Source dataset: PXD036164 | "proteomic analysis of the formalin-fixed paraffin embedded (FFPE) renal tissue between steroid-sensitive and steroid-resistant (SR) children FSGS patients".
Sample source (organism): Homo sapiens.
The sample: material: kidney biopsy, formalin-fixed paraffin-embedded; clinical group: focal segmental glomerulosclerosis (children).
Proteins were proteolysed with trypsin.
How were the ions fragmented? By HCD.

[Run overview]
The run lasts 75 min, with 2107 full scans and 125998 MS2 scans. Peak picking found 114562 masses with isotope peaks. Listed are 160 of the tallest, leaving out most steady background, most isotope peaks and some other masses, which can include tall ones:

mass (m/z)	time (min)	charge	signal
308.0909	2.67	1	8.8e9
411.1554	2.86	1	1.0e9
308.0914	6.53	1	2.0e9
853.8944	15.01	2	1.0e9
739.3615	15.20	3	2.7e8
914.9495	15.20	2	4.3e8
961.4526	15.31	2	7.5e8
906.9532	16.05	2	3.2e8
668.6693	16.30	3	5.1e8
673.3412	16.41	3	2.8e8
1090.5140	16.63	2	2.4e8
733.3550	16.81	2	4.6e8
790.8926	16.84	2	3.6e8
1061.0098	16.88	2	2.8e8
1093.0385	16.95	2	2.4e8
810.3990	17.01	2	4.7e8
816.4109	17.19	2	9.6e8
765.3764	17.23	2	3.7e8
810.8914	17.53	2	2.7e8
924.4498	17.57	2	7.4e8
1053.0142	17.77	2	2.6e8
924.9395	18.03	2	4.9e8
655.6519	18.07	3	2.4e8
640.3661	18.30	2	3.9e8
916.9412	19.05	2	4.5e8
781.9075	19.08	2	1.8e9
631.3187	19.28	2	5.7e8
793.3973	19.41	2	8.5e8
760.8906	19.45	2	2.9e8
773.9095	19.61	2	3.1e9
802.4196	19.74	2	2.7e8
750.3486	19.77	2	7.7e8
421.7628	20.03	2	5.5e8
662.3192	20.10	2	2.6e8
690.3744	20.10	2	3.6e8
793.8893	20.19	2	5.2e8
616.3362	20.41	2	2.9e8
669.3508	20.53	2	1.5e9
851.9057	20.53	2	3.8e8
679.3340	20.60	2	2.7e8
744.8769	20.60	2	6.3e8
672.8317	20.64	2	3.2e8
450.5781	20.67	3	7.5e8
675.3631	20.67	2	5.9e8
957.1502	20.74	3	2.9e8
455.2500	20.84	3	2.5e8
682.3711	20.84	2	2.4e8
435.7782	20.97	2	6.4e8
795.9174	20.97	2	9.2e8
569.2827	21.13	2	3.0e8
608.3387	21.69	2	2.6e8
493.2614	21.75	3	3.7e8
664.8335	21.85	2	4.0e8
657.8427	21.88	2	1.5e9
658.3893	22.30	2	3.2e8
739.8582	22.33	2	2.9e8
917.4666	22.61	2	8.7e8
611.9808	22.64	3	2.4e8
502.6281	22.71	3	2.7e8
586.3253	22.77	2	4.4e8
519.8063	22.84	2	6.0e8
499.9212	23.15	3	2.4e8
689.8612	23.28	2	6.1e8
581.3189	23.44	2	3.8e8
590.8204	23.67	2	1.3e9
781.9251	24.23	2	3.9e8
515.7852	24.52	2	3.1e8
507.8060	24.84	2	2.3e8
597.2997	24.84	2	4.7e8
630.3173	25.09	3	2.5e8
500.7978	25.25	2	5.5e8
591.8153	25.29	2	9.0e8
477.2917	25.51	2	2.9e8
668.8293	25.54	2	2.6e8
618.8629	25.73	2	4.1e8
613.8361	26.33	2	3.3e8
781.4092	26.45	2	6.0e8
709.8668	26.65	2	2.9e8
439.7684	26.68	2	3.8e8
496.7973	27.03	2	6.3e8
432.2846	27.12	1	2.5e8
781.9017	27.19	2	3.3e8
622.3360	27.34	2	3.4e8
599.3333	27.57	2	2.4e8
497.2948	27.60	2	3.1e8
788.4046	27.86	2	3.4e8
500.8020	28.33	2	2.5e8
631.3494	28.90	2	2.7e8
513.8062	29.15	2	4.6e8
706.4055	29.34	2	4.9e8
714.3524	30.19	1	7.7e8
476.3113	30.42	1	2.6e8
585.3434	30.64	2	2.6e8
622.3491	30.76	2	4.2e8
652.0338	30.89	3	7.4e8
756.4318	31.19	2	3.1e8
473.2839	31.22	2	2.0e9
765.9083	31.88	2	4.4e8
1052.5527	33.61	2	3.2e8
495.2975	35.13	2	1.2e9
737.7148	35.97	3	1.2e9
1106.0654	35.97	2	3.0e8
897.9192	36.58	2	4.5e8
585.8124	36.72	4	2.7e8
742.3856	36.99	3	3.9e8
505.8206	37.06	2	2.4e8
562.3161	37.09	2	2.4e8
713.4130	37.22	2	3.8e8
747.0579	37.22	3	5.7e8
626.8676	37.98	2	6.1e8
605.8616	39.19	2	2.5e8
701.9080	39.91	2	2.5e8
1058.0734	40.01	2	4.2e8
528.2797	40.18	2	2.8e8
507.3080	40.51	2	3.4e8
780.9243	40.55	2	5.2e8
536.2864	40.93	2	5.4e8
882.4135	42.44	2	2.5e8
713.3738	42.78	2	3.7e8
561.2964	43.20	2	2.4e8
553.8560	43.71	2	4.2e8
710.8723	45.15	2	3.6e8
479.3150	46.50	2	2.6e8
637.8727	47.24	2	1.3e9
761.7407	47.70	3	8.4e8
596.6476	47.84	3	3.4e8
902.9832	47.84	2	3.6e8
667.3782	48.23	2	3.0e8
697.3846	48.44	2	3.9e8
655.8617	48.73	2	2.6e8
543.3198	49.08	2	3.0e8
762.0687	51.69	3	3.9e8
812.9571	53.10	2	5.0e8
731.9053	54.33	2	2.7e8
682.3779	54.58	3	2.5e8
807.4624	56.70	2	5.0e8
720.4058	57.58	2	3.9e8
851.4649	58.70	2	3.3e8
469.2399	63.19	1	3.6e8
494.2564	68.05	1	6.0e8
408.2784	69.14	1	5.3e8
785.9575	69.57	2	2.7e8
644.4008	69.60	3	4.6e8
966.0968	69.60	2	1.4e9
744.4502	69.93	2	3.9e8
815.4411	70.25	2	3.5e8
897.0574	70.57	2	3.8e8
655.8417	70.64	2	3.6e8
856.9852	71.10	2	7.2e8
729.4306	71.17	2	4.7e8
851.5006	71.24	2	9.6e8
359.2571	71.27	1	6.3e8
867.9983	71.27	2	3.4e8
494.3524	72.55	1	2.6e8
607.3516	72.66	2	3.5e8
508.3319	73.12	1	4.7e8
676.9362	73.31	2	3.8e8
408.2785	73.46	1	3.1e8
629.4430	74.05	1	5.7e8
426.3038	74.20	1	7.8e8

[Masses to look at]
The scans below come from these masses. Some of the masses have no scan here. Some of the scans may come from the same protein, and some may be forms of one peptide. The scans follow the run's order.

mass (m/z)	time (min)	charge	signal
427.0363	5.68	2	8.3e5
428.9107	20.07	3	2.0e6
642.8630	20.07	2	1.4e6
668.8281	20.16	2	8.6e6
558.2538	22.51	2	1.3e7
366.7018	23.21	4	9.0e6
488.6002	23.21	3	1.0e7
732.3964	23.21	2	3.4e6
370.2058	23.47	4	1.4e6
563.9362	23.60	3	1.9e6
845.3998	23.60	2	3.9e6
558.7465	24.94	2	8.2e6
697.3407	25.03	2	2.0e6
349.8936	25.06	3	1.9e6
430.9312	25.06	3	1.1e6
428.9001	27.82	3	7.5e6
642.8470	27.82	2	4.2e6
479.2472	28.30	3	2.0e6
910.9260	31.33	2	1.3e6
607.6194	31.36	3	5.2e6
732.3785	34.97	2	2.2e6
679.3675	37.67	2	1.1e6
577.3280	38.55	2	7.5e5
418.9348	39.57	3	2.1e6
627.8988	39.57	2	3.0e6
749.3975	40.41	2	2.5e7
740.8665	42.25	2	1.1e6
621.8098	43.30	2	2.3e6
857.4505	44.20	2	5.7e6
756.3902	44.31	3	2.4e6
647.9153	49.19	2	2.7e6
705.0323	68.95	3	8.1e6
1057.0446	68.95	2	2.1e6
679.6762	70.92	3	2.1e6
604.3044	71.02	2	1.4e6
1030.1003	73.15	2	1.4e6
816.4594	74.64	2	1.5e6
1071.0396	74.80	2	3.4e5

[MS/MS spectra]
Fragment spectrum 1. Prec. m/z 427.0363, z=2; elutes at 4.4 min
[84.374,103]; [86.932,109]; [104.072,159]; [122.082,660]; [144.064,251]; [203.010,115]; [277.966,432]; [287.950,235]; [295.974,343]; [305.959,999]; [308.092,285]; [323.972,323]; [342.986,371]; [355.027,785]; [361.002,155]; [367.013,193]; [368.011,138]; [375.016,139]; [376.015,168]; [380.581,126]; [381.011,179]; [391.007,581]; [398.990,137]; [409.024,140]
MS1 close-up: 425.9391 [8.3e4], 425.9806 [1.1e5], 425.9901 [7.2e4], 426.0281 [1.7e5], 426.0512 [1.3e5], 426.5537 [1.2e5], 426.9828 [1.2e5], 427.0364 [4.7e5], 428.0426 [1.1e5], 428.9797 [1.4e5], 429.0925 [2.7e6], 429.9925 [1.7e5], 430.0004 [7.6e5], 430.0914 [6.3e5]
Fragment assignments: no assignments
Ranked matches: no confident match

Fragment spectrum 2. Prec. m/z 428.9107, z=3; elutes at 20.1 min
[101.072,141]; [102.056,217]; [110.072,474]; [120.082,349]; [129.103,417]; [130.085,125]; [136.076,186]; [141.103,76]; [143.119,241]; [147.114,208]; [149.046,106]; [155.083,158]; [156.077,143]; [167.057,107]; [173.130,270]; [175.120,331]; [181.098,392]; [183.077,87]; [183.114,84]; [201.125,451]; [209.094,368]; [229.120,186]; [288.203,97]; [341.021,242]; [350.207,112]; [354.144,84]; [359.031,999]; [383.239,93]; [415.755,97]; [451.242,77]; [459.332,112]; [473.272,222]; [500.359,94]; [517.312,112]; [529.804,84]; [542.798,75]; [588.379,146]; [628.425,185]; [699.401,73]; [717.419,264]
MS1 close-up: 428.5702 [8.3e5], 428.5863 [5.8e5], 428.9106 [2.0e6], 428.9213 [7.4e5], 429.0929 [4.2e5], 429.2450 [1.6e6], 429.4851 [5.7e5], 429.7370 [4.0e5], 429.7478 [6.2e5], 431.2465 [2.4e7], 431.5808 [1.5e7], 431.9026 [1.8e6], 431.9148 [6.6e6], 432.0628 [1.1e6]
Fragment assignments: 129.10 y1-H2O, 209.09 b2-H2O, 717.42 y6, 473.27 y8 2+, 102.06 a1, 147.11 y1, 588.38 y5, 130.09 y1-NH3, 350.21 y6-H2O 2+, 459.33 y4, 415.76 y7 2+, 699.40 y6-H2O
Ranked matches:
* EPIDIEEGIK[+14.0157]K, 0.85
From: Succinate--CoA ligase [ADP-forming] subunit beta, mitochondrial (SUCLA2, Q9P2R7)

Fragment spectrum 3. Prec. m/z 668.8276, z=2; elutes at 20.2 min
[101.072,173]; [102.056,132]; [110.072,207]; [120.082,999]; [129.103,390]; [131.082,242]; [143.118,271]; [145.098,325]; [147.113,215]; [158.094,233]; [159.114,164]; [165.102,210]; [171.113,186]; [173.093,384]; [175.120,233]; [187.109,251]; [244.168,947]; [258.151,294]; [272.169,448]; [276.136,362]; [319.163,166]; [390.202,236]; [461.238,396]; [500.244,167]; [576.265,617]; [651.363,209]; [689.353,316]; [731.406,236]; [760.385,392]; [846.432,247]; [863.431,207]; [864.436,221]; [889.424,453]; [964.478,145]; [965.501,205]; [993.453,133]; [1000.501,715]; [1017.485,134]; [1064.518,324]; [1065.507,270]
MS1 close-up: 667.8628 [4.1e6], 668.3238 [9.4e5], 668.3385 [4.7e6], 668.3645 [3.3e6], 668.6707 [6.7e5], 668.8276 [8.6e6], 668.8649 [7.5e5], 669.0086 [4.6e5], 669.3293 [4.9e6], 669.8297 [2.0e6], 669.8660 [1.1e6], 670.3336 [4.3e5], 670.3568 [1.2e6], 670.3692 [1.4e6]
Fragment assignments: 120.08 F immonium, 576.27 y6, 889.42 y9, 461.24 y5, 760.39 y8, 129.10 y1-H2O, 173.09 b2, 145.10 a2, 689.35 y7, 390.20 y4, 147.11 y1, 101.07 Q immonium, 500.24 y10-H2O 2+, 319.16 y3, 1017.49 y10, 102.06 E immonium
Ranked matches:
* TAFQEALDAAGDK, 0.99
From: Thioredoxin (TXN, P10599)

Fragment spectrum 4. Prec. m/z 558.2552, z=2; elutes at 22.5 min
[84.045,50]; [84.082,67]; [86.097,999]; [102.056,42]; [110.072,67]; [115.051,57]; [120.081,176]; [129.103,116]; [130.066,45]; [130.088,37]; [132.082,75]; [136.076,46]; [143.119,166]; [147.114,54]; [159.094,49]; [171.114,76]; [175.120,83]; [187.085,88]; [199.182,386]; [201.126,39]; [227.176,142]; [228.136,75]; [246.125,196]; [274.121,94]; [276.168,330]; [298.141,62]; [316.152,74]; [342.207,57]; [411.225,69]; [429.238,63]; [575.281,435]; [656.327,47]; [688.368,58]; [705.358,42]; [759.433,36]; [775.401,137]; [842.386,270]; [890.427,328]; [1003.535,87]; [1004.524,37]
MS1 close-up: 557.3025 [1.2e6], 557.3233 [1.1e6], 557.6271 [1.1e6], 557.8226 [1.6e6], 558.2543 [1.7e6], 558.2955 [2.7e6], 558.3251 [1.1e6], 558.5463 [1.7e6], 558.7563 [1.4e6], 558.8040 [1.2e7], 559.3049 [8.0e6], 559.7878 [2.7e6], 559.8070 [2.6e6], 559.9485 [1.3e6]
Fragment assignments: 842.39 y7, 246.13 a2, 120.08 F immonium, 274.12 b2, 175.12 y1, 84.05 E-H2O immonium, 159.09 W immonium, 656.33 y5, 136.08 Y immonium, 102.06 E immonium
Ranked matches:
* SWGENGYFR, 0.90
From: Tubulointerstitial nephritis antigen (TINAG, Q9UJW2)

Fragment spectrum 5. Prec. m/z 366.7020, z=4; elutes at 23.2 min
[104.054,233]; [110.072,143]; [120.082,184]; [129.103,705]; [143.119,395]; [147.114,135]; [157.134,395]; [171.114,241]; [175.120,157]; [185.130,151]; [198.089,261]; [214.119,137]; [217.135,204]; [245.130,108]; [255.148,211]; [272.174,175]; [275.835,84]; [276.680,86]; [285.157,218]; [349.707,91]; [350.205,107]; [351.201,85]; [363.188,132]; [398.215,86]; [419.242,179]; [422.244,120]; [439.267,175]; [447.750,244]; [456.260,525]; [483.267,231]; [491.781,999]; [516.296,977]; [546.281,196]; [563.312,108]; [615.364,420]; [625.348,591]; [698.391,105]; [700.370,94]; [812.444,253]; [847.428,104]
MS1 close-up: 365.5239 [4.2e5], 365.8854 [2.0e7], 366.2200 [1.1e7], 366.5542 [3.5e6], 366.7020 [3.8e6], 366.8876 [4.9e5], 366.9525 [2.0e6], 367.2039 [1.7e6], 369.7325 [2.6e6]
Fragment assignments: 129.10 y1-H2O, 104.05 M immonium, 217.14 a2, 546.28 y9 2+, 120.08 F immonium, 110.07 H immonium, 147.11 y1, 363.19 y3, 563.31 y5, 245.13 b2, 847.43 y7, 700.37 y6
Ranked matches:
* MIKPFFHSLSEK, 0.99
From: Thioredoxin (TXN, P10599)

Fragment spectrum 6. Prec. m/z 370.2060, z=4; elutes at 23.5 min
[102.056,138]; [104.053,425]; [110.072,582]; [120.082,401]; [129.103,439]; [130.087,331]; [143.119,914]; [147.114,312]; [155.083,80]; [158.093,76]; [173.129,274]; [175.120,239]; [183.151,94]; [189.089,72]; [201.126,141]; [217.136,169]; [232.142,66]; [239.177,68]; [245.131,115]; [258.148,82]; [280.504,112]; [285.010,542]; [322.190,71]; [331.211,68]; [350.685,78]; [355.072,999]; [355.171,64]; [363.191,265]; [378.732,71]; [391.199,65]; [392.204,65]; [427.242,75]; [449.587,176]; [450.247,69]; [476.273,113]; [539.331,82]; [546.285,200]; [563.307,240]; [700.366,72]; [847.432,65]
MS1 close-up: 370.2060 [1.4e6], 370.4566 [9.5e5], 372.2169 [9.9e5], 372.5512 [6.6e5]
Against scan 5, the neutral mass is about 14.02 Da heavier. Recurring here: scan 5's b2, y1, y3, y5, y6, y7 and y9 2+.
Fragment assignments: 110.07 H immonium, 129.10 y1-H2O, 104.05 M immonium, 120.08 F immonium, 130.09 y1-NH3, 147.11 y1, 173.13 SL-CO internal, 363.19 y3, 563.31 y5, 546.29 y9 2+, 449.59 y11 3+, 217.14 a2, 201.13 SL internal, 102.06 E immonium, 245.13 b2, 476.27 y4, 258.15 y2-H2O, 350.69 y6 2+, 700.37 y6, 847.43 y7
Ranked matches:
* MIK[+14.0157]PFFHSLSEK, 0.90
From: Thioredoxin (TXN, P10599)

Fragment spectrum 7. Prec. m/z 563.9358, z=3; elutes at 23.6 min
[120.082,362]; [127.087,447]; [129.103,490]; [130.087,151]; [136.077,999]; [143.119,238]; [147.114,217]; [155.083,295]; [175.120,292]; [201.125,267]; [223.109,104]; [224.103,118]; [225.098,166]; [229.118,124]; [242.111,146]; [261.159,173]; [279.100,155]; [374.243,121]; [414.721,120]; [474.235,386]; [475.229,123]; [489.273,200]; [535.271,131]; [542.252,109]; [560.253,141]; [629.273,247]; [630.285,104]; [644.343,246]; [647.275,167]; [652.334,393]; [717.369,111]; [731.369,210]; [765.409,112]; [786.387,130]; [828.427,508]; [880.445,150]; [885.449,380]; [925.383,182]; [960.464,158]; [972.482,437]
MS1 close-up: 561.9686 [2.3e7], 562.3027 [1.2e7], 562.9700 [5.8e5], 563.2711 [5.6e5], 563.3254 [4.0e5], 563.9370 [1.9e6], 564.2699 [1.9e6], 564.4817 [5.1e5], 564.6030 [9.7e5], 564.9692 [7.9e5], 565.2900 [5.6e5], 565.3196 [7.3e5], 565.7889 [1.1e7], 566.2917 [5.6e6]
Fragment assignments: 136.08 Y immonium, 129.10 y1-H2O, 652.33 y5, 629.27 b6-H2O, 147.11 y1, 489.27 y4, 925.38 b8, 261.16 y2, 647.28 b6, 225.10 b2, 130.09 y1-NH3, 880.45 y7, 560.25 b5, 374.24 y3, 765.41 y6, 542.25 b5-H2O
Ranked matches:
* HSYTASYDIYDLNK, 0.99
From: Dipeptidyl peptidase 4 (DPP4, P27487)

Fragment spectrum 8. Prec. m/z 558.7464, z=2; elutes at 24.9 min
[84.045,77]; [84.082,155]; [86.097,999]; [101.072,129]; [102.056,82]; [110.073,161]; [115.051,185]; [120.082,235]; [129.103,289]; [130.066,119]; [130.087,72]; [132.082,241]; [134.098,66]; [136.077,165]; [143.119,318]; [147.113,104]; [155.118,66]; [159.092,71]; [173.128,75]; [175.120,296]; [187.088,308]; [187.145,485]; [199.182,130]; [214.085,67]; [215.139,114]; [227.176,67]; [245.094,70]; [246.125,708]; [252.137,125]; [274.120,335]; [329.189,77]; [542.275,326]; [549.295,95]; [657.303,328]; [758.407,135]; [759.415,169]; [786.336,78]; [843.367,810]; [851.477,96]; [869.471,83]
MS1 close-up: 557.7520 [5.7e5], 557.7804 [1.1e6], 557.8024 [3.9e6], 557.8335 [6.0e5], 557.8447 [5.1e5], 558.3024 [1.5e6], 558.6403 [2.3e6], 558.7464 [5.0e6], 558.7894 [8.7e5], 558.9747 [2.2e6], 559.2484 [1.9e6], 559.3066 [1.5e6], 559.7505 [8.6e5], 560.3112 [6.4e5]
Against scan 4, the neutral mass is about 0.98 Da heavier. Recurring here: scan 4's b2 and y1. Shifted by that mass: scan 4's y5 to 657.30, y7 to 843.37.
Fragment assignments: 843.37 y7, 246.13 a2, 274.12 b2, 657.30 y5, 542.28 y4, 175.12 y1, 120.08 F immonium, 136.08 Y immonium, 102.06 E immonium, 84.05 E-H2O immonium, 159.09 W immonium
Ranked matches:
* SWGEN[+0.9840]GYFR, 0.99
From: Tubulointerstitial nephritis antigen (TINAG, Q9UJW2)

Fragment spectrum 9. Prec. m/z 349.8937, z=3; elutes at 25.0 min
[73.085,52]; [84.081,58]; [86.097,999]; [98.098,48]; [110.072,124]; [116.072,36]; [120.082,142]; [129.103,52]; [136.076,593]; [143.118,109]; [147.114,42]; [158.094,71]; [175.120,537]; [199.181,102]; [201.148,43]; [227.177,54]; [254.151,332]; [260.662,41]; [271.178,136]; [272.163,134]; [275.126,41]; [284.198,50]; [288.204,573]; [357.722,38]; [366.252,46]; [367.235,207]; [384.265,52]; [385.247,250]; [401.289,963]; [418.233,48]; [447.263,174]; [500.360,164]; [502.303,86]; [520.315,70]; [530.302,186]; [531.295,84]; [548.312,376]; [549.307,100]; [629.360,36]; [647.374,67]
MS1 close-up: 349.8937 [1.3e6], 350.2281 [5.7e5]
Fragment assignments: 86.10 L/I immonium, 401.29 y3, 136.08 Y immonium, 288.20 y2, 175.12 y1, 548.31 b4, 254.15 b2-H2O, 385.25 b3, 367.24 b3-H2O, 530.30 b4-H2O, 500.36 y4, 271.18 y2-NH3, 272.16 b2, 199.18 LL-CO internal, 158.09 y1-NH3, 520.32 a4, 647.37 b5, 227.18 LL internal, 384.27 y3-NH3, 201.15 y3 2+
Ranked matches:
* EK[+14.0157]IYVLLR, 0.65
* E[+14.0157]KIYVLLR, 0.25
From: Enhancer of rudimentary homolog (ERH, P84090)

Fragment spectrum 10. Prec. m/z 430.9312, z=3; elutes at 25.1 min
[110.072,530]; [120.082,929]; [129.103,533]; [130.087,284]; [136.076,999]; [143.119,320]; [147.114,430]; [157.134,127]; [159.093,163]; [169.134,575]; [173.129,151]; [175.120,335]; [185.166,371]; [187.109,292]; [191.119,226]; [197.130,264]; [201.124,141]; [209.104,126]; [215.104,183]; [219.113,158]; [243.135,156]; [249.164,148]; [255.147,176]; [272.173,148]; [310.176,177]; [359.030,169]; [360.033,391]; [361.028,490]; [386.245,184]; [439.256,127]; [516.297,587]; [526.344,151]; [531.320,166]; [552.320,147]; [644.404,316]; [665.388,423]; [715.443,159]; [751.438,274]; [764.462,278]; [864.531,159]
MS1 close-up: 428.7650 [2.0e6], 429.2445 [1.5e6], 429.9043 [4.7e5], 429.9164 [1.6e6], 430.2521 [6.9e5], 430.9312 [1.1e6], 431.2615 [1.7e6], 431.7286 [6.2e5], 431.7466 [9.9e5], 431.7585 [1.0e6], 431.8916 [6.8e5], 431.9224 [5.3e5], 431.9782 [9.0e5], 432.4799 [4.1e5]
Fragment assignments: 136.08 Y immonium, 129.10 y1-H2O, 147.11 y1, 185.17 a2, 130.09 y1-NH3, 751.44 y6, 310.18 y2, 864.53 y7
Ranked matches:
* IVDVIGEK[+14.0157]IYK, 0.30
* IVDVIGE[+14.0157]KIYK, 0.10
From: cAMP-dependent protein kinase type II-alpha regulatory subunit (PRKAR2A, P13861), if the peptide is right

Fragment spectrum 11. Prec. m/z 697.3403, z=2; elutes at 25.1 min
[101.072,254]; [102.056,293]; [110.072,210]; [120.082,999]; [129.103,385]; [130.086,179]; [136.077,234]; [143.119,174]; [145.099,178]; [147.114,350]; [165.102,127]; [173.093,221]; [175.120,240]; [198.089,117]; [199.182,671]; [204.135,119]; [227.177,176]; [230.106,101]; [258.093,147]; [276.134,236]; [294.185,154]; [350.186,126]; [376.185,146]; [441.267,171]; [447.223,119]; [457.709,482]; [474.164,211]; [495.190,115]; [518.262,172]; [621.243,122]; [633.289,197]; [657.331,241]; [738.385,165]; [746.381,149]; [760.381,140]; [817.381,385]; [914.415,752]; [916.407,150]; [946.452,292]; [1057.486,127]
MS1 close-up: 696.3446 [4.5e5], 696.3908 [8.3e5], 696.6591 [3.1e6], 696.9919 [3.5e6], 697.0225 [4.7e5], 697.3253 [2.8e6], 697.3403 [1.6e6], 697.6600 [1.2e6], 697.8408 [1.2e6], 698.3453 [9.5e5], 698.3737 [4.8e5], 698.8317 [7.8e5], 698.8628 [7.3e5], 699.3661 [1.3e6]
Compared with scan 3, the neutral mass is about 57.03 Da heavier. Shared peaks include that scan's b2 and y1. Moved by the same mass: scan 3's y3 to 376.19, y4 to 447.22, y5 to 518.26, y6 to 633.29, y7 to 746.38.
Fragment assignments: 120.08 F immonium, 129.10 y1-H2O, 147.11 y1, 102.06 E immonium, 946.45 y9, 101.07 Q immonium, 173.09 b2, 633.29 y6, 130.09 y1-NH3, 145.10 a2, 518.26 y5, 746.38 y7, 376.19 y3, 447.22 y4
Ranked matches:
* TAFQEALDAAGD[+57.0215]K, 0.50
From: Thioredoxin (TXN, P10599), if the peptide is right

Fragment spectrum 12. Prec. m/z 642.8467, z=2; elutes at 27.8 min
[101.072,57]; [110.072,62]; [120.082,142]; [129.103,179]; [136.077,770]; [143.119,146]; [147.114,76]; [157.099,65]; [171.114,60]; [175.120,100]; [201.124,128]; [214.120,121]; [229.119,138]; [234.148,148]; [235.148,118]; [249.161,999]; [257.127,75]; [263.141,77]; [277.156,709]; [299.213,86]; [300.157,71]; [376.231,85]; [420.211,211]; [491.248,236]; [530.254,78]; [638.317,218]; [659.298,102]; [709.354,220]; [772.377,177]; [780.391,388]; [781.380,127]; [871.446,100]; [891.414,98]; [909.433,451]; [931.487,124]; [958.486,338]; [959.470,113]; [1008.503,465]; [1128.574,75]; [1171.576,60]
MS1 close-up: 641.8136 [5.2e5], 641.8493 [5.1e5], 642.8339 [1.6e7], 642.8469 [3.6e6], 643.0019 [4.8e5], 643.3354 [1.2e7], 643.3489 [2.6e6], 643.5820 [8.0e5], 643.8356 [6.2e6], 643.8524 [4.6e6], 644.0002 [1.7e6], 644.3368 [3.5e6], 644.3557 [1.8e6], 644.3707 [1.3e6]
Fragment assignments: 958.49 y8, 129.10 a2, 772.38 y6, 214.12 b3, 659.30 y5, 871.45 y7, 175.12 y1, 530.25 y4, 157.10 b2, 110.07 H immonium
Ranked matches:
* GVGISVLEMSHR, 0.99
From: Phosphoserine aminotransferase (PSAT1, Q9Y617)
Looks chimeric with: LYVEAAFAGESK, charge 2, m/z 642.83; its peaks: 147.11 y1, 234.15 y2, 277.16 b2, 420.21 y4, 491.25 y5, 638.32 y6, 709.35 y7, 780.39 y8, 909.43 y9, 1008.50 y10, 1171.58 y11

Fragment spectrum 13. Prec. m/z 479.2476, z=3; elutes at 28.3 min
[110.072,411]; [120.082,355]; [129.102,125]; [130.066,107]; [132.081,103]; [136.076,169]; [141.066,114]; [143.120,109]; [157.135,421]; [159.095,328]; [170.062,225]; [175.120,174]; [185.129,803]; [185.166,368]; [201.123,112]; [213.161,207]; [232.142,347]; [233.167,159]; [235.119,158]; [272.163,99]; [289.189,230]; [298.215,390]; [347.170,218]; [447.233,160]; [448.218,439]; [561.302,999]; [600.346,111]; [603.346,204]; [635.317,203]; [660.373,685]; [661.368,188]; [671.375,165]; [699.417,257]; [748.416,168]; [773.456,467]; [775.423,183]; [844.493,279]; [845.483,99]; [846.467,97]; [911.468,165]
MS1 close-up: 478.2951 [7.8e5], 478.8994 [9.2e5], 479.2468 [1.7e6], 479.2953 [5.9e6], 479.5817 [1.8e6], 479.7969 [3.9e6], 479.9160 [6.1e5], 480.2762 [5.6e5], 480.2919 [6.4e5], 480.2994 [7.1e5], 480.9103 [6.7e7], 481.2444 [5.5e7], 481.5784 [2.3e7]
Fragment assignments: no assignments
Ranked matches: no confident match

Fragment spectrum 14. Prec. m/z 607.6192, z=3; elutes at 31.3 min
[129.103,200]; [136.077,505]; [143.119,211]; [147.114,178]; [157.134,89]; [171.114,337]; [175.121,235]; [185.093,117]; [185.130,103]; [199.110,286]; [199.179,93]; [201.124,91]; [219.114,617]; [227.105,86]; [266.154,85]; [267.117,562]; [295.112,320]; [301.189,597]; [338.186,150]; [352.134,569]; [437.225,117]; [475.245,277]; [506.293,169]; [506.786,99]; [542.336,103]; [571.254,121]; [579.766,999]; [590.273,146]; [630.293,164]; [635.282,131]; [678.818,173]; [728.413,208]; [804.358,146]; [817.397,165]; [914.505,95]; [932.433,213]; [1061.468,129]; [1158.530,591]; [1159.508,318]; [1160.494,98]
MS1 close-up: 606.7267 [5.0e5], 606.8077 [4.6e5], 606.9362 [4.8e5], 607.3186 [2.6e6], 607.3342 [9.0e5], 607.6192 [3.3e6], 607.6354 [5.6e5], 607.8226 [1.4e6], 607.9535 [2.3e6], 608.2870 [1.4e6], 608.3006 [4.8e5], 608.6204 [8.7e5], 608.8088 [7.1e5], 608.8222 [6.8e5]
Fragment assignments: 579.77 y9 2+, 1158.53 y9, 352.13 b3, 267.12 a2, 136.08 Y immonium, 171.11 GL internal, 295.11 b2, 199.11 PT internal, 475.25 y3, 175.12 y1, 932.43 y7, 143.12 GL-CO internal, 678.82 y11 2+, 817.40 y6, 630.29 y10 2+, 338.19 y2, 590.27 y4, 1061.47 y8, 571.25 y9-NH3 2+, 227.11 PE internal
Ranked matches:
* YMGLPTPEDNLDHYR, 0.99
From: Dipeptidyl peptidase 4 (DPP4, P27487)

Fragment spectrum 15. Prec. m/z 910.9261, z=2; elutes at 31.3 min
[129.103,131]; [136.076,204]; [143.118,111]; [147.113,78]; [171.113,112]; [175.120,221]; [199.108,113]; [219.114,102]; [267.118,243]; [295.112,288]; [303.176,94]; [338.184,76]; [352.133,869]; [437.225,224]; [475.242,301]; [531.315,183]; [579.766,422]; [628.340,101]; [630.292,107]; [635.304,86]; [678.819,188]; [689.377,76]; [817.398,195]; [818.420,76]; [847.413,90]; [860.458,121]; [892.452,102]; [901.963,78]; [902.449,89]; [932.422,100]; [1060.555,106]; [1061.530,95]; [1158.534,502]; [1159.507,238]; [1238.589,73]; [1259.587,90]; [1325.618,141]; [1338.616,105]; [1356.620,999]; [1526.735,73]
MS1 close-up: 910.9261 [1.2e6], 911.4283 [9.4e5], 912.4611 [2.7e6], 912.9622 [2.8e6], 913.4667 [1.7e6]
The same neutral mass as scan 14, at another charge and at about the same time. Shared peaks include that scan's y2, y3, y6, y7, y9, y9 2+, y10 2+ and y11 2+.
Fragment assignments: 1356.62 y11, 352.13 b3, 1158.53 y9, 579.77 y9 2+, 475.24 y3, 295.11 b2, 267.12 a2, 175.12 y1, 136.08 Y immonium, 817.40 y6, 678.82 y11 2+, 199.11 PT internal, 171.11 GL internal, 143.12 GL-CO internal, 630.29 y10 2+, 1338.62 y11-H2O, 932.42 y7, 1259.59 y10, 338.18 y2, 1526.74 y13
Ranked matches:
* YMGLPTPEDNLDHYR, 0.99
From: Dipeptidyl peptidase 4 (DPP4, P27487)

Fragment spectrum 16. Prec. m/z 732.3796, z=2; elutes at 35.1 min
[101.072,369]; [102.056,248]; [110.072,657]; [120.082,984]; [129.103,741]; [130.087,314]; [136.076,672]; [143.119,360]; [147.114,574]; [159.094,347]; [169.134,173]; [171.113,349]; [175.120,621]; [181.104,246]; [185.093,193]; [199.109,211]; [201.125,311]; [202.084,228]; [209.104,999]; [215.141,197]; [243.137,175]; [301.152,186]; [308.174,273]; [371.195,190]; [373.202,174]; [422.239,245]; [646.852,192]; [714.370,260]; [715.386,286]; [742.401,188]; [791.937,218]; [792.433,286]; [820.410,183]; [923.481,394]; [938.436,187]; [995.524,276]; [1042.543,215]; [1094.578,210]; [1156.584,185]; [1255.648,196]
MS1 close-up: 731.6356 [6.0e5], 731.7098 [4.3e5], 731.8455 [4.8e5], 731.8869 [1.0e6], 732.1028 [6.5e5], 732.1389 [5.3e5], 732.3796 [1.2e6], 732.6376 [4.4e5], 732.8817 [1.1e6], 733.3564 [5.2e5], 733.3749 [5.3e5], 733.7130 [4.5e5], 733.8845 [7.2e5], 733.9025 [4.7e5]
Fragment assignments: 209.10 b2, 120.08 F immonium, 129.10 y1-H2O, 110.07 H immonium, 147.11 y1, 101.07 Q immonium, 159.09 W immonium, 130.09 y1-NH3, 308.17 b3, 422.24 y3, 1042.54 y8, 1255.65 y10, 301.15 VNS internal, 1156.58 y9
Ranked matches:
* AHVNSSWFIFQK, 0.90
From: Kynurenine 3-monooxygenase (KMO, O15229)

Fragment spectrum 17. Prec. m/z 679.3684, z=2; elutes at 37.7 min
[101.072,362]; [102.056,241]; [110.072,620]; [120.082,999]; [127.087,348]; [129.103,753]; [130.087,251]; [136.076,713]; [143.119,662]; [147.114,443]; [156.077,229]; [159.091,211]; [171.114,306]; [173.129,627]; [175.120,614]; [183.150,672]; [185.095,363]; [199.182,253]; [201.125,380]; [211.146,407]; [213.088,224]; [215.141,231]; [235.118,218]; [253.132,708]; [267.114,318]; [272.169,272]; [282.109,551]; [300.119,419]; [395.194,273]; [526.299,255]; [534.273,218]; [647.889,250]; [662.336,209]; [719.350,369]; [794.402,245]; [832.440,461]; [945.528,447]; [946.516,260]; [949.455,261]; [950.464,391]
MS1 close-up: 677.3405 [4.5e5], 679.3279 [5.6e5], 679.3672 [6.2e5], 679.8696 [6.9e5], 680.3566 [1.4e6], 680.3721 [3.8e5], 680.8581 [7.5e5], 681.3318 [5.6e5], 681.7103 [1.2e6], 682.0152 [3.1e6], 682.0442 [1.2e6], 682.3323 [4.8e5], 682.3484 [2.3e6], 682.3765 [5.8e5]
Fragment assignments: 129.10 y1-H2O, 282.11 b3-H2O, 832.44 y7, 945.53 y8, 147.11 y1, 300.12 b3, 719.35 y6, 185.10 a2, 395.19 b4-H2O, 130.09 y1-NH3, 213.09 b2, 534.27 y4
Ranked matches:
* DPSLLINAC[+57.0215]LNK, 0.99
From: WD repeat-containing protein 13 (WDR13, Q9H1Z4)

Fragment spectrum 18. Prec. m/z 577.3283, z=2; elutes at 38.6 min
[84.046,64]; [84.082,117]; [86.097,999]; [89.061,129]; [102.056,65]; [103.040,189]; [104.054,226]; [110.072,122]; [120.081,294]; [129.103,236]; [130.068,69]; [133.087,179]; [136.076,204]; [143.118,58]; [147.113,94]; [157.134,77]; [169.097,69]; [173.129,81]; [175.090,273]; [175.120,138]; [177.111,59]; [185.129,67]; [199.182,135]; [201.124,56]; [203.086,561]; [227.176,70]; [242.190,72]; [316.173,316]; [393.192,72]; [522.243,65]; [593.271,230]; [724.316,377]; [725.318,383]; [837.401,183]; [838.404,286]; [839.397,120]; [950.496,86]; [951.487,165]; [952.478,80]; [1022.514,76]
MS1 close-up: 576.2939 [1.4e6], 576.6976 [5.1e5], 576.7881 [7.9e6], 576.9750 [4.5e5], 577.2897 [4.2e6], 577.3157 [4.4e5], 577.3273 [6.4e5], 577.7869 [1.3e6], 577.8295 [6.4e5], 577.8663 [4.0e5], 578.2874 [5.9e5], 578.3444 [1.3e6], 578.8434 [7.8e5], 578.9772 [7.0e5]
Fragment assignments: no assignments
Ranked matches: unidentified

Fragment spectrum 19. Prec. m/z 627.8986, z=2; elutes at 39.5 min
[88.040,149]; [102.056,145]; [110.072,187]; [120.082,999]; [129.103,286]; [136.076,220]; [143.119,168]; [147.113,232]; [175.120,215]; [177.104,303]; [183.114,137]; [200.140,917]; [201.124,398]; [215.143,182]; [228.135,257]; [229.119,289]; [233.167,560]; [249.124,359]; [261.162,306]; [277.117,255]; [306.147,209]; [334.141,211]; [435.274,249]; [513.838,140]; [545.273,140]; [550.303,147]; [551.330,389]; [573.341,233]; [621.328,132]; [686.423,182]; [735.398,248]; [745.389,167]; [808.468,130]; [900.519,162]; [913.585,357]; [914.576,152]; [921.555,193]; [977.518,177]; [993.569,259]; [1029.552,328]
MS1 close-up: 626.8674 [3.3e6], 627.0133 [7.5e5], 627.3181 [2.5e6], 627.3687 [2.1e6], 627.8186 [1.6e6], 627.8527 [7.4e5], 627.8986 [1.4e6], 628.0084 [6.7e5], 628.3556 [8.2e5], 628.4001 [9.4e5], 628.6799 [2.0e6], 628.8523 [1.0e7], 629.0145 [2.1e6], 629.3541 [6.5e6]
Fragment assignments: 201.12 a2, 229.12 b2, 129.10 y1-H2O, 147.11 y1, 102.06 E immonium, 513.84 y10 2+
Ranked matches:
* VEVAVKQIIAGK, 0.60
From: Acetoacetyl-CoA synthetase (AACS, Q86V21), if the peptide is right

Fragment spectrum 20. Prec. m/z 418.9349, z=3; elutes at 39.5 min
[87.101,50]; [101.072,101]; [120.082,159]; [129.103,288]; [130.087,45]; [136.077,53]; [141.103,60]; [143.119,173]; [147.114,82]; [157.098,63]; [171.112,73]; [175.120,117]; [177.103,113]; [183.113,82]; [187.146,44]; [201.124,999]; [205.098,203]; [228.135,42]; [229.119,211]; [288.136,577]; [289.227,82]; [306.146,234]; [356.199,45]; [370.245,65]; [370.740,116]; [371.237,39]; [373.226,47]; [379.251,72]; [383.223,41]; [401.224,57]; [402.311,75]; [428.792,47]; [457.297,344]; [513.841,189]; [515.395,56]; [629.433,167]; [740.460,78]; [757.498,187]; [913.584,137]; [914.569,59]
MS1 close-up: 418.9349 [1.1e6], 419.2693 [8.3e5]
Fragment assignments: 201.12 a2, 129.10 y1-H2O, 229.12 b2, 513.84 y10 2+, 757.50 y7, 370.74 y7-NH3 2+, 101.07 Q immonium, 147.11 y1, 740.46 y7-NH3, 379.25 y7 2+, 370.25 y4-H2O, 428.79 y8 2+, 130.09 y1-NH3, 371.24 y4-NH3
Ranked matches:
* VEVAVKQIIAGK, 0.90
From: Acetoacetyl-CoA synthetase (AACS, Q86V21)

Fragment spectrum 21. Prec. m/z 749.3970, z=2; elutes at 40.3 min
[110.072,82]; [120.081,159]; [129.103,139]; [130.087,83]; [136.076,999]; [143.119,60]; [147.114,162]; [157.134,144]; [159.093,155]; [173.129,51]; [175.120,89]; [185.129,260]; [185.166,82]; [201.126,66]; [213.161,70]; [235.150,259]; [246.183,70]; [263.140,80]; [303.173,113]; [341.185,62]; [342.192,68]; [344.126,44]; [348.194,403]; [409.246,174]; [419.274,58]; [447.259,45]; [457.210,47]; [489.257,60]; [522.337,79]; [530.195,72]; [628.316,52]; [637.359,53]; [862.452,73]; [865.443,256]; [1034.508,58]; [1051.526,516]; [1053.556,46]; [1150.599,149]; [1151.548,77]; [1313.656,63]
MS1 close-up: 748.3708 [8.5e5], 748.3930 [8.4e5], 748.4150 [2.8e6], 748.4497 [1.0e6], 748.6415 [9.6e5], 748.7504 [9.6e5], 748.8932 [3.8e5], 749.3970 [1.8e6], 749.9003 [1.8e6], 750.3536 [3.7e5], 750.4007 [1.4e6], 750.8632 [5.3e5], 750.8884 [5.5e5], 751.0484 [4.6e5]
Fragment assignments: 136.08 Y immonium, 1051.53 y8, 348.19 b3, 185.13 b2, 865.44 y7, 409.25 y3, 147.11 y1, 159.09 W immonium, 1150.60 y9, 157.13 a2, 129.10 y1-H2O, 130.09 y1-NH3, 263.14 YV internal, 522.34 y4, 246.18 y2, 1313.66 y10, 1034.51 y8-NH3, 637.36 y5, 457.21 NNDI internal, 447.26 b4
Ranked matches:
* LAYVWNNDIYVK, 0.99
From: Dipeptidyl peptidase 4 (DPP4, P27487)

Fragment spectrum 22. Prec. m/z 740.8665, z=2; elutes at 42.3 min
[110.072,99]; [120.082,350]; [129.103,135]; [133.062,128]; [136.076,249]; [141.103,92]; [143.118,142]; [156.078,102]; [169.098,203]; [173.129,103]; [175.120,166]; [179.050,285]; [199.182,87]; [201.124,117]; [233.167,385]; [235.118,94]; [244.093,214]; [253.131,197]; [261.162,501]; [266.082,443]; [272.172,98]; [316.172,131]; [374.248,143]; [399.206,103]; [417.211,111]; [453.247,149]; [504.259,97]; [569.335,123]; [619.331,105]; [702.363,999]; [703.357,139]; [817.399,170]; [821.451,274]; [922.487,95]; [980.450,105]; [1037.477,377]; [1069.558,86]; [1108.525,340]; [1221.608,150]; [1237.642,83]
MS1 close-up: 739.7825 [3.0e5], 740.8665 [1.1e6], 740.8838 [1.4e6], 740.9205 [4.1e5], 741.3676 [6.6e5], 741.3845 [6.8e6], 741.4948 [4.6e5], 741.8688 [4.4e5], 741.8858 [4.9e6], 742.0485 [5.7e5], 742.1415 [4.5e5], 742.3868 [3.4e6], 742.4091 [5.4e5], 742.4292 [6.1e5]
Fragment assignments: 266.08 y2, 179.05 y1, 136.08 Y immonium
Ranked matches:
* YTANLSPQNLISC[+57.0215], 0.55
From: Tubulointerstitial nephritis antigen (TINAG, Q9UJW2), if the peptide is right

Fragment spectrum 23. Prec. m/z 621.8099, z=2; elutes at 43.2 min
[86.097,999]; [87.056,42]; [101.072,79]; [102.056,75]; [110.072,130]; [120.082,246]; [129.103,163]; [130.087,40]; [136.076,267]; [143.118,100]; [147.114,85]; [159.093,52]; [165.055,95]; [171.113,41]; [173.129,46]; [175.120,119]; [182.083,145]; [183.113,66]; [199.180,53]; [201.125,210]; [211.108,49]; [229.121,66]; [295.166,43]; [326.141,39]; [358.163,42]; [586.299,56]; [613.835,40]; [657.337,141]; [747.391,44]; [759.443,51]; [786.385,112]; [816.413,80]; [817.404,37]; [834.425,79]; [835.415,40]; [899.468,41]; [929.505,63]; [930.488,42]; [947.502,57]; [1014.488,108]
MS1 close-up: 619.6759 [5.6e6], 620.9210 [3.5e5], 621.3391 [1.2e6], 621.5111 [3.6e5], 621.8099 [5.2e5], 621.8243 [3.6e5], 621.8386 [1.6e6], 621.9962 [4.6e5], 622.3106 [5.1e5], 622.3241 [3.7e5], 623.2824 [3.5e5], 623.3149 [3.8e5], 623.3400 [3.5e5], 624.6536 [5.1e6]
Fragment assignments: 86.10 L/I immonium, 136.08 Y immonium, 120.08 F immonium, 201.13 a2, 657.34 y5, 175.12 y1, 786.39 y6, 1014.49 y8, 102.06 a1, 229.12 b2, 586.30 y4, 211.11 b2-H2O, 358.16 DLE internal, 899.47 y7, 326.14 b3-H2O
Ranked matches:
* EVDLEAYFTR, 0.99
From: Tubulointerstitial nephritis antigen (TINAG, Q9UJW2)

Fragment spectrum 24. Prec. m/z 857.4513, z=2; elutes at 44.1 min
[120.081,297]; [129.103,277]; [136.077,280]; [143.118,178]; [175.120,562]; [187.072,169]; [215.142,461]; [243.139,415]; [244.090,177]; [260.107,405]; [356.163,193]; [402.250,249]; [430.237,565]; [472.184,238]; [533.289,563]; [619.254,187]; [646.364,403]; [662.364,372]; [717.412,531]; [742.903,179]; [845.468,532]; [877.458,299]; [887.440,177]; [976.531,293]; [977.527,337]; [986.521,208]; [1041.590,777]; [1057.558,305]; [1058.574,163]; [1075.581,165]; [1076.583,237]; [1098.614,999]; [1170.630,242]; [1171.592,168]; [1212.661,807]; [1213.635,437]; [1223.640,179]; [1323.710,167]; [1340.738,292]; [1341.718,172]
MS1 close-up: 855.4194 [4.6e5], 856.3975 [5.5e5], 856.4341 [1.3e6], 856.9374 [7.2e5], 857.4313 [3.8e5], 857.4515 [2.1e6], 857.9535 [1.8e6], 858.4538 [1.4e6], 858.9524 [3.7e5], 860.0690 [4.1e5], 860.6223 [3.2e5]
Fragment assignments: 1098.61 y10, 1212.66 y11, 1041.59 y9, 533.29 y4, 175.12 y1, 845.47 y7, 717.41 y6, 215.14 a2, 243.14 b2, 260.11 MQ internal, 646.36 y5, 1340.74 y12, 402.25 y3, 356.16 b3-H2O, 1323.71 y12-NH3
Ranked matches:
* EIMQNGPVQAIMQVR, 0.99
From: Tubulointerstitial nephritis antigen (TINAG, Q9UJW2)

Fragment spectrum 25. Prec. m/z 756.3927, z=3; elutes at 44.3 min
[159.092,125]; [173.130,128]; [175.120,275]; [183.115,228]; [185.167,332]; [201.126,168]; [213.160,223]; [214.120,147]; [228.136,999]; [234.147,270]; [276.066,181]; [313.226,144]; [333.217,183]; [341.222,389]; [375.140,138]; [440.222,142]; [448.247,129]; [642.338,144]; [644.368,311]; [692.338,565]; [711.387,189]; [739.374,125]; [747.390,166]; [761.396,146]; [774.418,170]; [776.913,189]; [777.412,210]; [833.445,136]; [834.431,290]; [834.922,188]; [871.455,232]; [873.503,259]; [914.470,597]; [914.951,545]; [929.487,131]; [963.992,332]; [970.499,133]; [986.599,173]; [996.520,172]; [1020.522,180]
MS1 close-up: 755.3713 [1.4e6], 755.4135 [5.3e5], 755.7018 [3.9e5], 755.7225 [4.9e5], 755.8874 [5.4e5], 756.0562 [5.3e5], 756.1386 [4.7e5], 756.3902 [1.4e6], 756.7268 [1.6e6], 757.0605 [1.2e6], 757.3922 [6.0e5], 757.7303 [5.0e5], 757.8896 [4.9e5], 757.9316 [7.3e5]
Fragment assignments: 228.14 b3, 341.22 b4, 644.37 y6, 834.43 y15 2+, 234.15 y2, 873.50 y8, 777.41 y14 2+ 13C, 711.39 y13 2+, 776.91 y14 2+, 333.22 y3, 1020.52 y18 2+, 986.60 y9, 313.23 a4, 375.14 VC[+57.0215]D internal, 448.25 y4
Ranked matches:
* GAVLVC[+57.0215]DMSSNFLSK[+14.0157]PVDVSK, 0.85
From: Phosphoserine aminotransferase (PSAT1, Q9Y617)

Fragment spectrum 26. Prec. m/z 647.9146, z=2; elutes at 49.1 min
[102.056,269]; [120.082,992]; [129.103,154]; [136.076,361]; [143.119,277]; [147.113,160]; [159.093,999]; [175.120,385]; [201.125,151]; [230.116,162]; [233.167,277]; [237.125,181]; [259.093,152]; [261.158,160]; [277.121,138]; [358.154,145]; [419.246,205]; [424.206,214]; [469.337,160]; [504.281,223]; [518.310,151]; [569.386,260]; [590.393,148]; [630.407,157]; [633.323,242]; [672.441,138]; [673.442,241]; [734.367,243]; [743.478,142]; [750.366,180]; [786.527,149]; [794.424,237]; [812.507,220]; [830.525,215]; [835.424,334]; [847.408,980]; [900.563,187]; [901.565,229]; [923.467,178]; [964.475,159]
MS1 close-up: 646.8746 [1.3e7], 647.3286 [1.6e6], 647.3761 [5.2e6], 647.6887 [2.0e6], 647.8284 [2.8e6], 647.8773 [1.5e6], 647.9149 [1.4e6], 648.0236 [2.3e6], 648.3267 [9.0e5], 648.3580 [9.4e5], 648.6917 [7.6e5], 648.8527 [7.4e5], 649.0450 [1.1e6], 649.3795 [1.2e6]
Fragment assignments: no assignments
Ranked matches: no confident match

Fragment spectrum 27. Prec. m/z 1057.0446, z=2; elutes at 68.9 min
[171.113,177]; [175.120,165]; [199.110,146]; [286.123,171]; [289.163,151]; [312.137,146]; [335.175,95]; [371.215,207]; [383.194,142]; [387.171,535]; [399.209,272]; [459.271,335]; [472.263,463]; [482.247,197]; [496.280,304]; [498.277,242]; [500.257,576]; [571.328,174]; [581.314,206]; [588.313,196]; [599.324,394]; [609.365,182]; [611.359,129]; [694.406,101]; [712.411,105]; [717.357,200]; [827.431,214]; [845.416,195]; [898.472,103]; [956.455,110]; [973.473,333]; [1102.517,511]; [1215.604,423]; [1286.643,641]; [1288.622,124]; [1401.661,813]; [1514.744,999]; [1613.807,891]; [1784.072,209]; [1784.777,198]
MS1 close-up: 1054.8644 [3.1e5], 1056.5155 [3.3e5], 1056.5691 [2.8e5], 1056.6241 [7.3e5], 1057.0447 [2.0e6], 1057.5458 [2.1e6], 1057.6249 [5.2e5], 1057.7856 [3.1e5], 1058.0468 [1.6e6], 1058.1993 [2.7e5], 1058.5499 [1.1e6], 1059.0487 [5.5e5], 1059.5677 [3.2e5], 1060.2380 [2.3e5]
Fragment assignments: 1514.74 y13, 1613.81 y14, 1401.66 y12, 1286.64 y11, 500.26 b5, 387.17 b4, 1102.52 y9, 472.26 a5, 1215.60 y10, 599.32 b6, 459.27 y4, 973.47 y8, 399.21 PMGI internal, 498.28 PMGIV internal, 827.43 b8, 581.31 b6-H2O, 717.36 y6, 482.25 b5-H2O, 588.31 y5, 845.42 y7, 171.11 a2, 571.33 a6, 286.12 PMG internal, 175.12 y1, 289.16 y2, 199.11 b2, 312.14 b3-H2O, 611.36 PMGIVL internal, 956.46 y8-NH3, 712.41 b7, 898.47 b9, 694.41 b7-H2O
Ranked matches:
* TPMGIVLDALEQQEEGINR, 0.99
From: PRA1 family protein 3 (ARL6IP5, O75915)

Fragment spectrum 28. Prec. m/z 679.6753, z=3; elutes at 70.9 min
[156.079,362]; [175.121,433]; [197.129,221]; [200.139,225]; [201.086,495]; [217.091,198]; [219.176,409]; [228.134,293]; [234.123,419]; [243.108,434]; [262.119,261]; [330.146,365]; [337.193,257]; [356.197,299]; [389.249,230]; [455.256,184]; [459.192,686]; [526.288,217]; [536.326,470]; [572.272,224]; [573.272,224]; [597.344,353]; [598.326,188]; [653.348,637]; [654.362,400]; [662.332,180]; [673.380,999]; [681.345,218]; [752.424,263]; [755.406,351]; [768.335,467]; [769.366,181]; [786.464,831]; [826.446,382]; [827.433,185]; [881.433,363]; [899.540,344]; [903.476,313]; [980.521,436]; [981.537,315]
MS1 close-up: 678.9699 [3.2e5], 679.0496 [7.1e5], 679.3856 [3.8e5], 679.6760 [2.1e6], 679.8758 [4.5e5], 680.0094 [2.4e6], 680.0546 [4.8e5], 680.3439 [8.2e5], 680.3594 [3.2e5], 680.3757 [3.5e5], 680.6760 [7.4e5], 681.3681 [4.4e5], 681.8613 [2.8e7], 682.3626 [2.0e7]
Fragment assignments: 243.11 y2, 234.12 a2, 826.45 y9, 156.08 y1, 597.34 y6, 755.41 y8, 356.20 y3, 228.13 y4 2+, 262.12 b2, 573.27 b5-H2O, 526.29 y5, 455.26 y4
Ranked matches:
* NFESLSEAFSVASAAAVLSH, 0.90
From: Dolichyl-diphosphooligosaccharide--protein glycosyltransferase subunit 2 (RPN2, P04844)

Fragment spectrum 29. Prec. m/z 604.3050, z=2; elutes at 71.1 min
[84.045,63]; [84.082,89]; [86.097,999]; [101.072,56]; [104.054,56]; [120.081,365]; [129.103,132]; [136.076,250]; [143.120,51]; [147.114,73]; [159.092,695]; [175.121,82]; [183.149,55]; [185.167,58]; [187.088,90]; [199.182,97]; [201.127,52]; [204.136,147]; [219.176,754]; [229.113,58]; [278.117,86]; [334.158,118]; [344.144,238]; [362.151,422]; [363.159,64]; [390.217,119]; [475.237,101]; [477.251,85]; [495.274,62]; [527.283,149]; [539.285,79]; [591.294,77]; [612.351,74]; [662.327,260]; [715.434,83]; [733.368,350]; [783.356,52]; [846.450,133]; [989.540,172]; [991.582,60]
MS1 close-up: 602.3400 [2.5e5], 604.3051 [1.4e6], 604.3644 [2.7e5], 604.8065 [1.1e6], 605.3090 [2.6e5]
Fragment assignments: 86.10 L/I immonium, 159.09 W immonium, 362.15 b2, 120.08 F immonium, 733.37 y7, 662.33 y6, 344.14 b2-H2O, 204.14 y2, 846.45 y8, 129.10 y1-H2O, 390.22 y3, 334.16 a2, 475.24 b3, 84.08 K-NH3 immonium, 477.25 y4, 591.29 y5, 147.11 y1
Ranked matches:
* [+27.9949]-FWIAANSWGK, 0.80
From: Tubulointerstitial nephritis antigen (TINAG, Q9UJW2), if the peptide is right

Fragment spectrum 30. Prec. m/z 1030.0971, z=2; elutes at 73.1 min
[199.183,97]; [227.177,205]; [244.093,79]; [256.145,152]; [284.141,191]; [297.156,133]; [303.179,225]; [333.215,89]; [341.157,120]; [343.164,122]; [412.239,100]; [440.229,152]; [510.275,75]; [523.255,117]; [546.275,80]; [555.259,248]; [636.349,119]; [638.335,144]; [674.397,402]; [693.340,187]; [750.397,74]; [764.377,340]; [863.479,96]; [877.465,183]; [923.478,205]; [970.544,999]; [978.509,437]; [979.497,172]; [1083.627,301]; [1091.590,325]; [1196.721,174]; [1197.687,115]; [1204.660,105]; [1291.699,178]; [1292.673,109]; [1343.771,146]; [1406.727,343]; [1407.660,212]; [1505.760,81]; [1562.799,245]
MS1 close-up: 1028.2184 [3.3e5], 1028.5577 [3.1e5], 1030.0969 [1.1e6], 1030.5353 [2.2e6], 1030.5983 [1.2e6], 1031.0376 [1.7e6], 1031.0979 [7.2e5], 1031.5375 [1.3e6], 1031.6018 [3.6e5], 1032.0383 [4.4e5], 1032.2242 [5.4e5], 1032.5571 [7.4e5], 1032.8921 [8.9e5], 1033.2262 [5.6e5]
Fragment assignments: 970.54 y9, 674.40 y6, 1083.63 y10, 227.18 b2, 1196.72 y11, 1343.77 y12, 638.34 PAQPMI internal, 297.16 PAQ internal, 343.16 VQD internal, 523.26 DFFL internal, 199.18 a2, 863.48 b7, 333.22 y3
Ranked matches:
* LLVQDFFLLPAQPMISVK, 0.90
From: Kynurenine 3-monooxygenase (KMO, O15229)
Looks chimeric with: DVPWGVDSLITLAFQDQR, charge 2, m/z 1030.54; its peaks: 303.18 y2, 555.26 b5, 693.34 y5, 764.38 y6, 978.51 y8, 1091.59 y9, 1291.70 y11, 1406.73 y12

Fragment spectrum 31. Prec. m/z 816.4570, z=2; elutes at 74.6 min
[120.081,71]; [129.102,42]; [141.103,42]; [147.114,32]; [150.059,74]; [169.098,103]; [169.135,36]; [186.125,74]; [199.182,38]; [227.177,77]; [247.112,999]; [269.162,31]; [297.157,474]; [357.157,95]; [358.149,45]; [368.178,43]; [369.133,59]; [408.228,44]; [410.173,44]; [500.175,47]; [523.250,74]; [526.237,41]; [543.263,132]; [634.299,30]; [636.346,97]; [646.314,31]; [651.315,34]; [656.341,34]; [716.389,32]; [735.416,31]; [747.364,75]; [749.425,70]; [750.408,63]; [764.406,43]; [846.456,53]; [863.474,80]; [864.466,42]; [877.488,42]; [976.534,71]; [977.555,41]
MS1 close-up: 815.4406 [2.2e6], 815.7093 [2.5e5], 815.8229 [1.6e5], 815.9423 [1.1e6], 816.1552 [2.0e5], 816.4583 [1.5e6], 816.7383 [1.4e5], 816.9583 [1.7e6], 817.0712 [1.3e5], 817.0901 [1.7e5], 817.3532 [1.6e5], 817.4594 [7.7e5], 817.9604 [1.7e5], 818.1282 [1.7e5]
Relative to scan 30, this peptide measures about 427.28 Da lighter. Recurring here: that scan's b2 and b7. Shifted by that mass: that scan's y6 to 247.11 (y2 here), y9 to 543.26 (y5 here), y10 to 656.34 (y6 here).
Fragment assignments: 247.11 y2, 297.16 PAQ internal, 543.26 y5, 169.10 PA internal, 863.47 b7, 227.18 b2, 150.06 y1, 120.08 F immonium, 846.46 b7-NH3, 358.15 y3-NH3, 408.23 FFL internal, 410.17 DFF internal, 141.10 PA-CO internal, 526.24 y5-NH3, 199.18 a2, 656.34 y6
Ranked matches:
* LLVQDFFLLPAQPM, 0.99
From: Kynurenine 3-monooxygenase (KMO, O15229)

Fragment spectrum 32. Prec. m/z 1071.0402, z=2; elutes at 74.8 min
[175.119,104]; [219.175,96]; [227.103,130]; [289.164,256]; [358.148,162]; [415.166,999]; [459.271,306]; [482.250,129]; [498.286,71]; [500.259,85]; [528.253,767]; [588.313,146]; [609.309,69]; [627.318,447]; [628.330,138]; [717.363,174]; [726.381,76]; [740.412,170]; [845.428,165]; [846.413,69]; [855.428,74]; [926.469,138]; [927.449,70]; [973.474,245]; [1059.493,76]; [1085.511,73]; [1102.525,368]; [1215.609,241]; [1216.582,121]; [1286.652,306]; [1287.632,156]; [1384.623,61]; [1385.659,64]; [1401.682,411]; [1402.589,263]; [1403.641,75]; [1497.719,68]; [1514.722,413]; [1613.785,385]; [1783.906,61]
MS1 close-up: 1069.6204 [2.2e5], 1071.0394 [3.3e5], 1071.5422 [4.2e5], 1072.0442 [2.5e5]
Against scan 27, the neutral mass is about 27.99 Da heavier. Recurring here: that scan's y7, y8, y9, y10, y11, y12, y13 and y14. Moved by the same mass: that scan's b2 to 227.10, b4 to 415.17, b5 to 528.25, b6 to 627.32, b7 to 740.41.
Fragment assignments: 415.17 b4, 528.25 b5, 627.32 b6, 1514.72 y13, 1401.68 y12, 1613.79 y14, 1102.53 y9, 459.27 y4, 1286.65 y11, 289.16 y2, 973.47 y8, 1215.61 y10, 717.36 y6, 740.41 b7, 845.43 y7, 358.15 b3, 588.31 y5, 926.47 b9, 227.10 b2, 175.12 y1, 500.26 a5, 855.43 b8, 1085.51 y9-NH3, 609.31 b6-H2O, 1497.72 y13-NH3, 1384.62 y12-NH3, 1783.91 y16
Ranked matches:
* [+27.9949]-TPMGIVLDALEQQEEGINR, 0.90
From: PRA1 family protein 3 (ARL6IP5, O75915)

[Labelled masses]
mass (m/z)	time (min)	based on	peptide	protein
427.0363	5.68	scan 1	no label	-
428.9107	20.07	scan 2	EPIDIEEGIK[+14.0157]K	SUCLA2
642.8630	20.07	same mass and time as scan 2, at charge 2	EPIDIEEGIK[+14.0157]K	SUCLA2
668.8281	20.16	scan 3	TAFQEALDAAGDK	TXN
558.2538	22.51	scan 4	SWGENGYFR	TINAG
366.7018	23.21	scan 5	MIKPFFHSLSEK	TXN
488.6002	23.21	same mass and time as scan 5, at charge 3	MIKPFFHSLSEK	TXN
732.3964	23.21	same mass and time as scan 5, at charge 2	MIKPFFHSLSEK	TXN
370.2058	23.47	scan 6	MIK[+14.0157]PFFHSLSEK	TXN
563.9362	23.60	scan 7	HSYTASYDIYDLNK	DPP4
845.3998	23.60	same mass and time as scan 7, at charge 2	HSYTASYDIYDLNK	DPP4
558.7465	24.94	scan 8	SWGEN[+0.9840]GYFR	TINAG
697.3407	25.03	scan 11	TAFQEALDAAGD[+57.0215]K (uncertain)	TXN, if the peptide is right
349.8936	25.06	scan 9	EK[+14.0157]IYVLLR (site uncertain)	ERH
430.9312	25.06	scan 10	IVDVIGEK[+14.0157]IYK (only a guess)	PRKAR2A, if the peptide is right
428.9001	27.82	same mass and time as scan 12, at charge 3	GVGISVLEMSHR	PSAT1
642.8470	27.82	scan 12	GVGISVLEMSHR	PSAT1
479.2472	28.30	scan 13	no label	-
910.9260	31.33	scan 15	YMGLPTPEDNLDHYR	DPP4
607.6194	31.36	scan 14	YMGLPTPEDNLDHYR	DPP4
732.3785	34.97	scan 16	AHVNSSWFIFQK	KMO
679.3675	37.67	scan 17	DPSLLINAC[+57.0215]LNK	WDR13
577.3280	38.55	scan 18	no label	-
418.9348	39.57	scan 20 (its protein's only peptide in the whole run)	VEVAVKQIIAGK	AACS (rests on one peptide)
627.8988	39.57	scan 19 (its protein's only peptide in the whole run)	VEVAVKQIIAGK (uncertain)	AACS, if the peptide is right (rests on one peptide)
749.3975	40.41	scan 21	LAYVWNNDIYVK	DPP4
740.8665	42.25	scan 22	YTANLSPQNLISC[+57.0215] (uncertain)	TINAG, if the peptide is right
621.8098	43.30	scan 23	EVDLEAYFTR	TINAG
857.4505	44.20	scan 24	EIMQNGPVQAIMQVR	TINAG
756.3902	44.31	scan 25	GAVLVC[+57.0215]DMSSNFLSK[+14.0157]PVDVSK	PSAT1
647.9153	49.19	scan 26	no label	-
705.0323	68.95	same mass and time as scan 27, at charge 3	TPMGIVLDALEQQEEGINR	ARL6IP5
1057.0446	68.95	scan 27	TPMGIVLDALEQQEEGINR	ARL6IP5
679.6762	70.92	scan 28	NFESLSEAFSVASAAAVLSH	RPN2
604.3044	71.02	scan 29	[+27.9949]-FWIAANSWGK (uncertain)	TINAG, if the peptide is right
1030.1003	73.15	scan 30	LLVQDFFLLPAQPMISVK	KMO
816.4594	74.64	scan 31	LLVQDFFLLPAQPM	KMO
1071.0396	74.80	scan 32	[+27.9949]-TPMGIVLDALEQQEEGINR	ARL6IP5

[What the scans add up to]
- Scans 3, 5 and 6: 2 peptides of Thioredoxin (TXN, P10599). These scans cover residues 9-21 and 37-48 of its 105 residues. Scan 11 may belong here too.
- Scans 4, 8, 23 and 24: 3 peptides of Tubulointerstitial nephritis antigen (TINAG, Q9UJW2). These scans cover residues 28-37, 367-381 and 441-449 of its 476 residues. Scans 22 and 29 may belong here too.
- Scans 7, 14, 15 and 21: 3 peptides of Dipeptidyl peptidase 4 (DPP4, P27487). These scans cover residues 126-139, 164-175 and 670-684 of its 766 residues.
- Scans 12 and 25: 2 peptides of Phosphoserine aminotransferase (PSAT1, Q9Y617). These scans cover residues 34-45 and 170-190 of its 370 residues.
- Scans 16, 30 and 31: 3 peptides of Kynurenine 3-monooxygenase (KMO, O15229). These scans cover residues 272-289 and 369-380 of its 486 residues.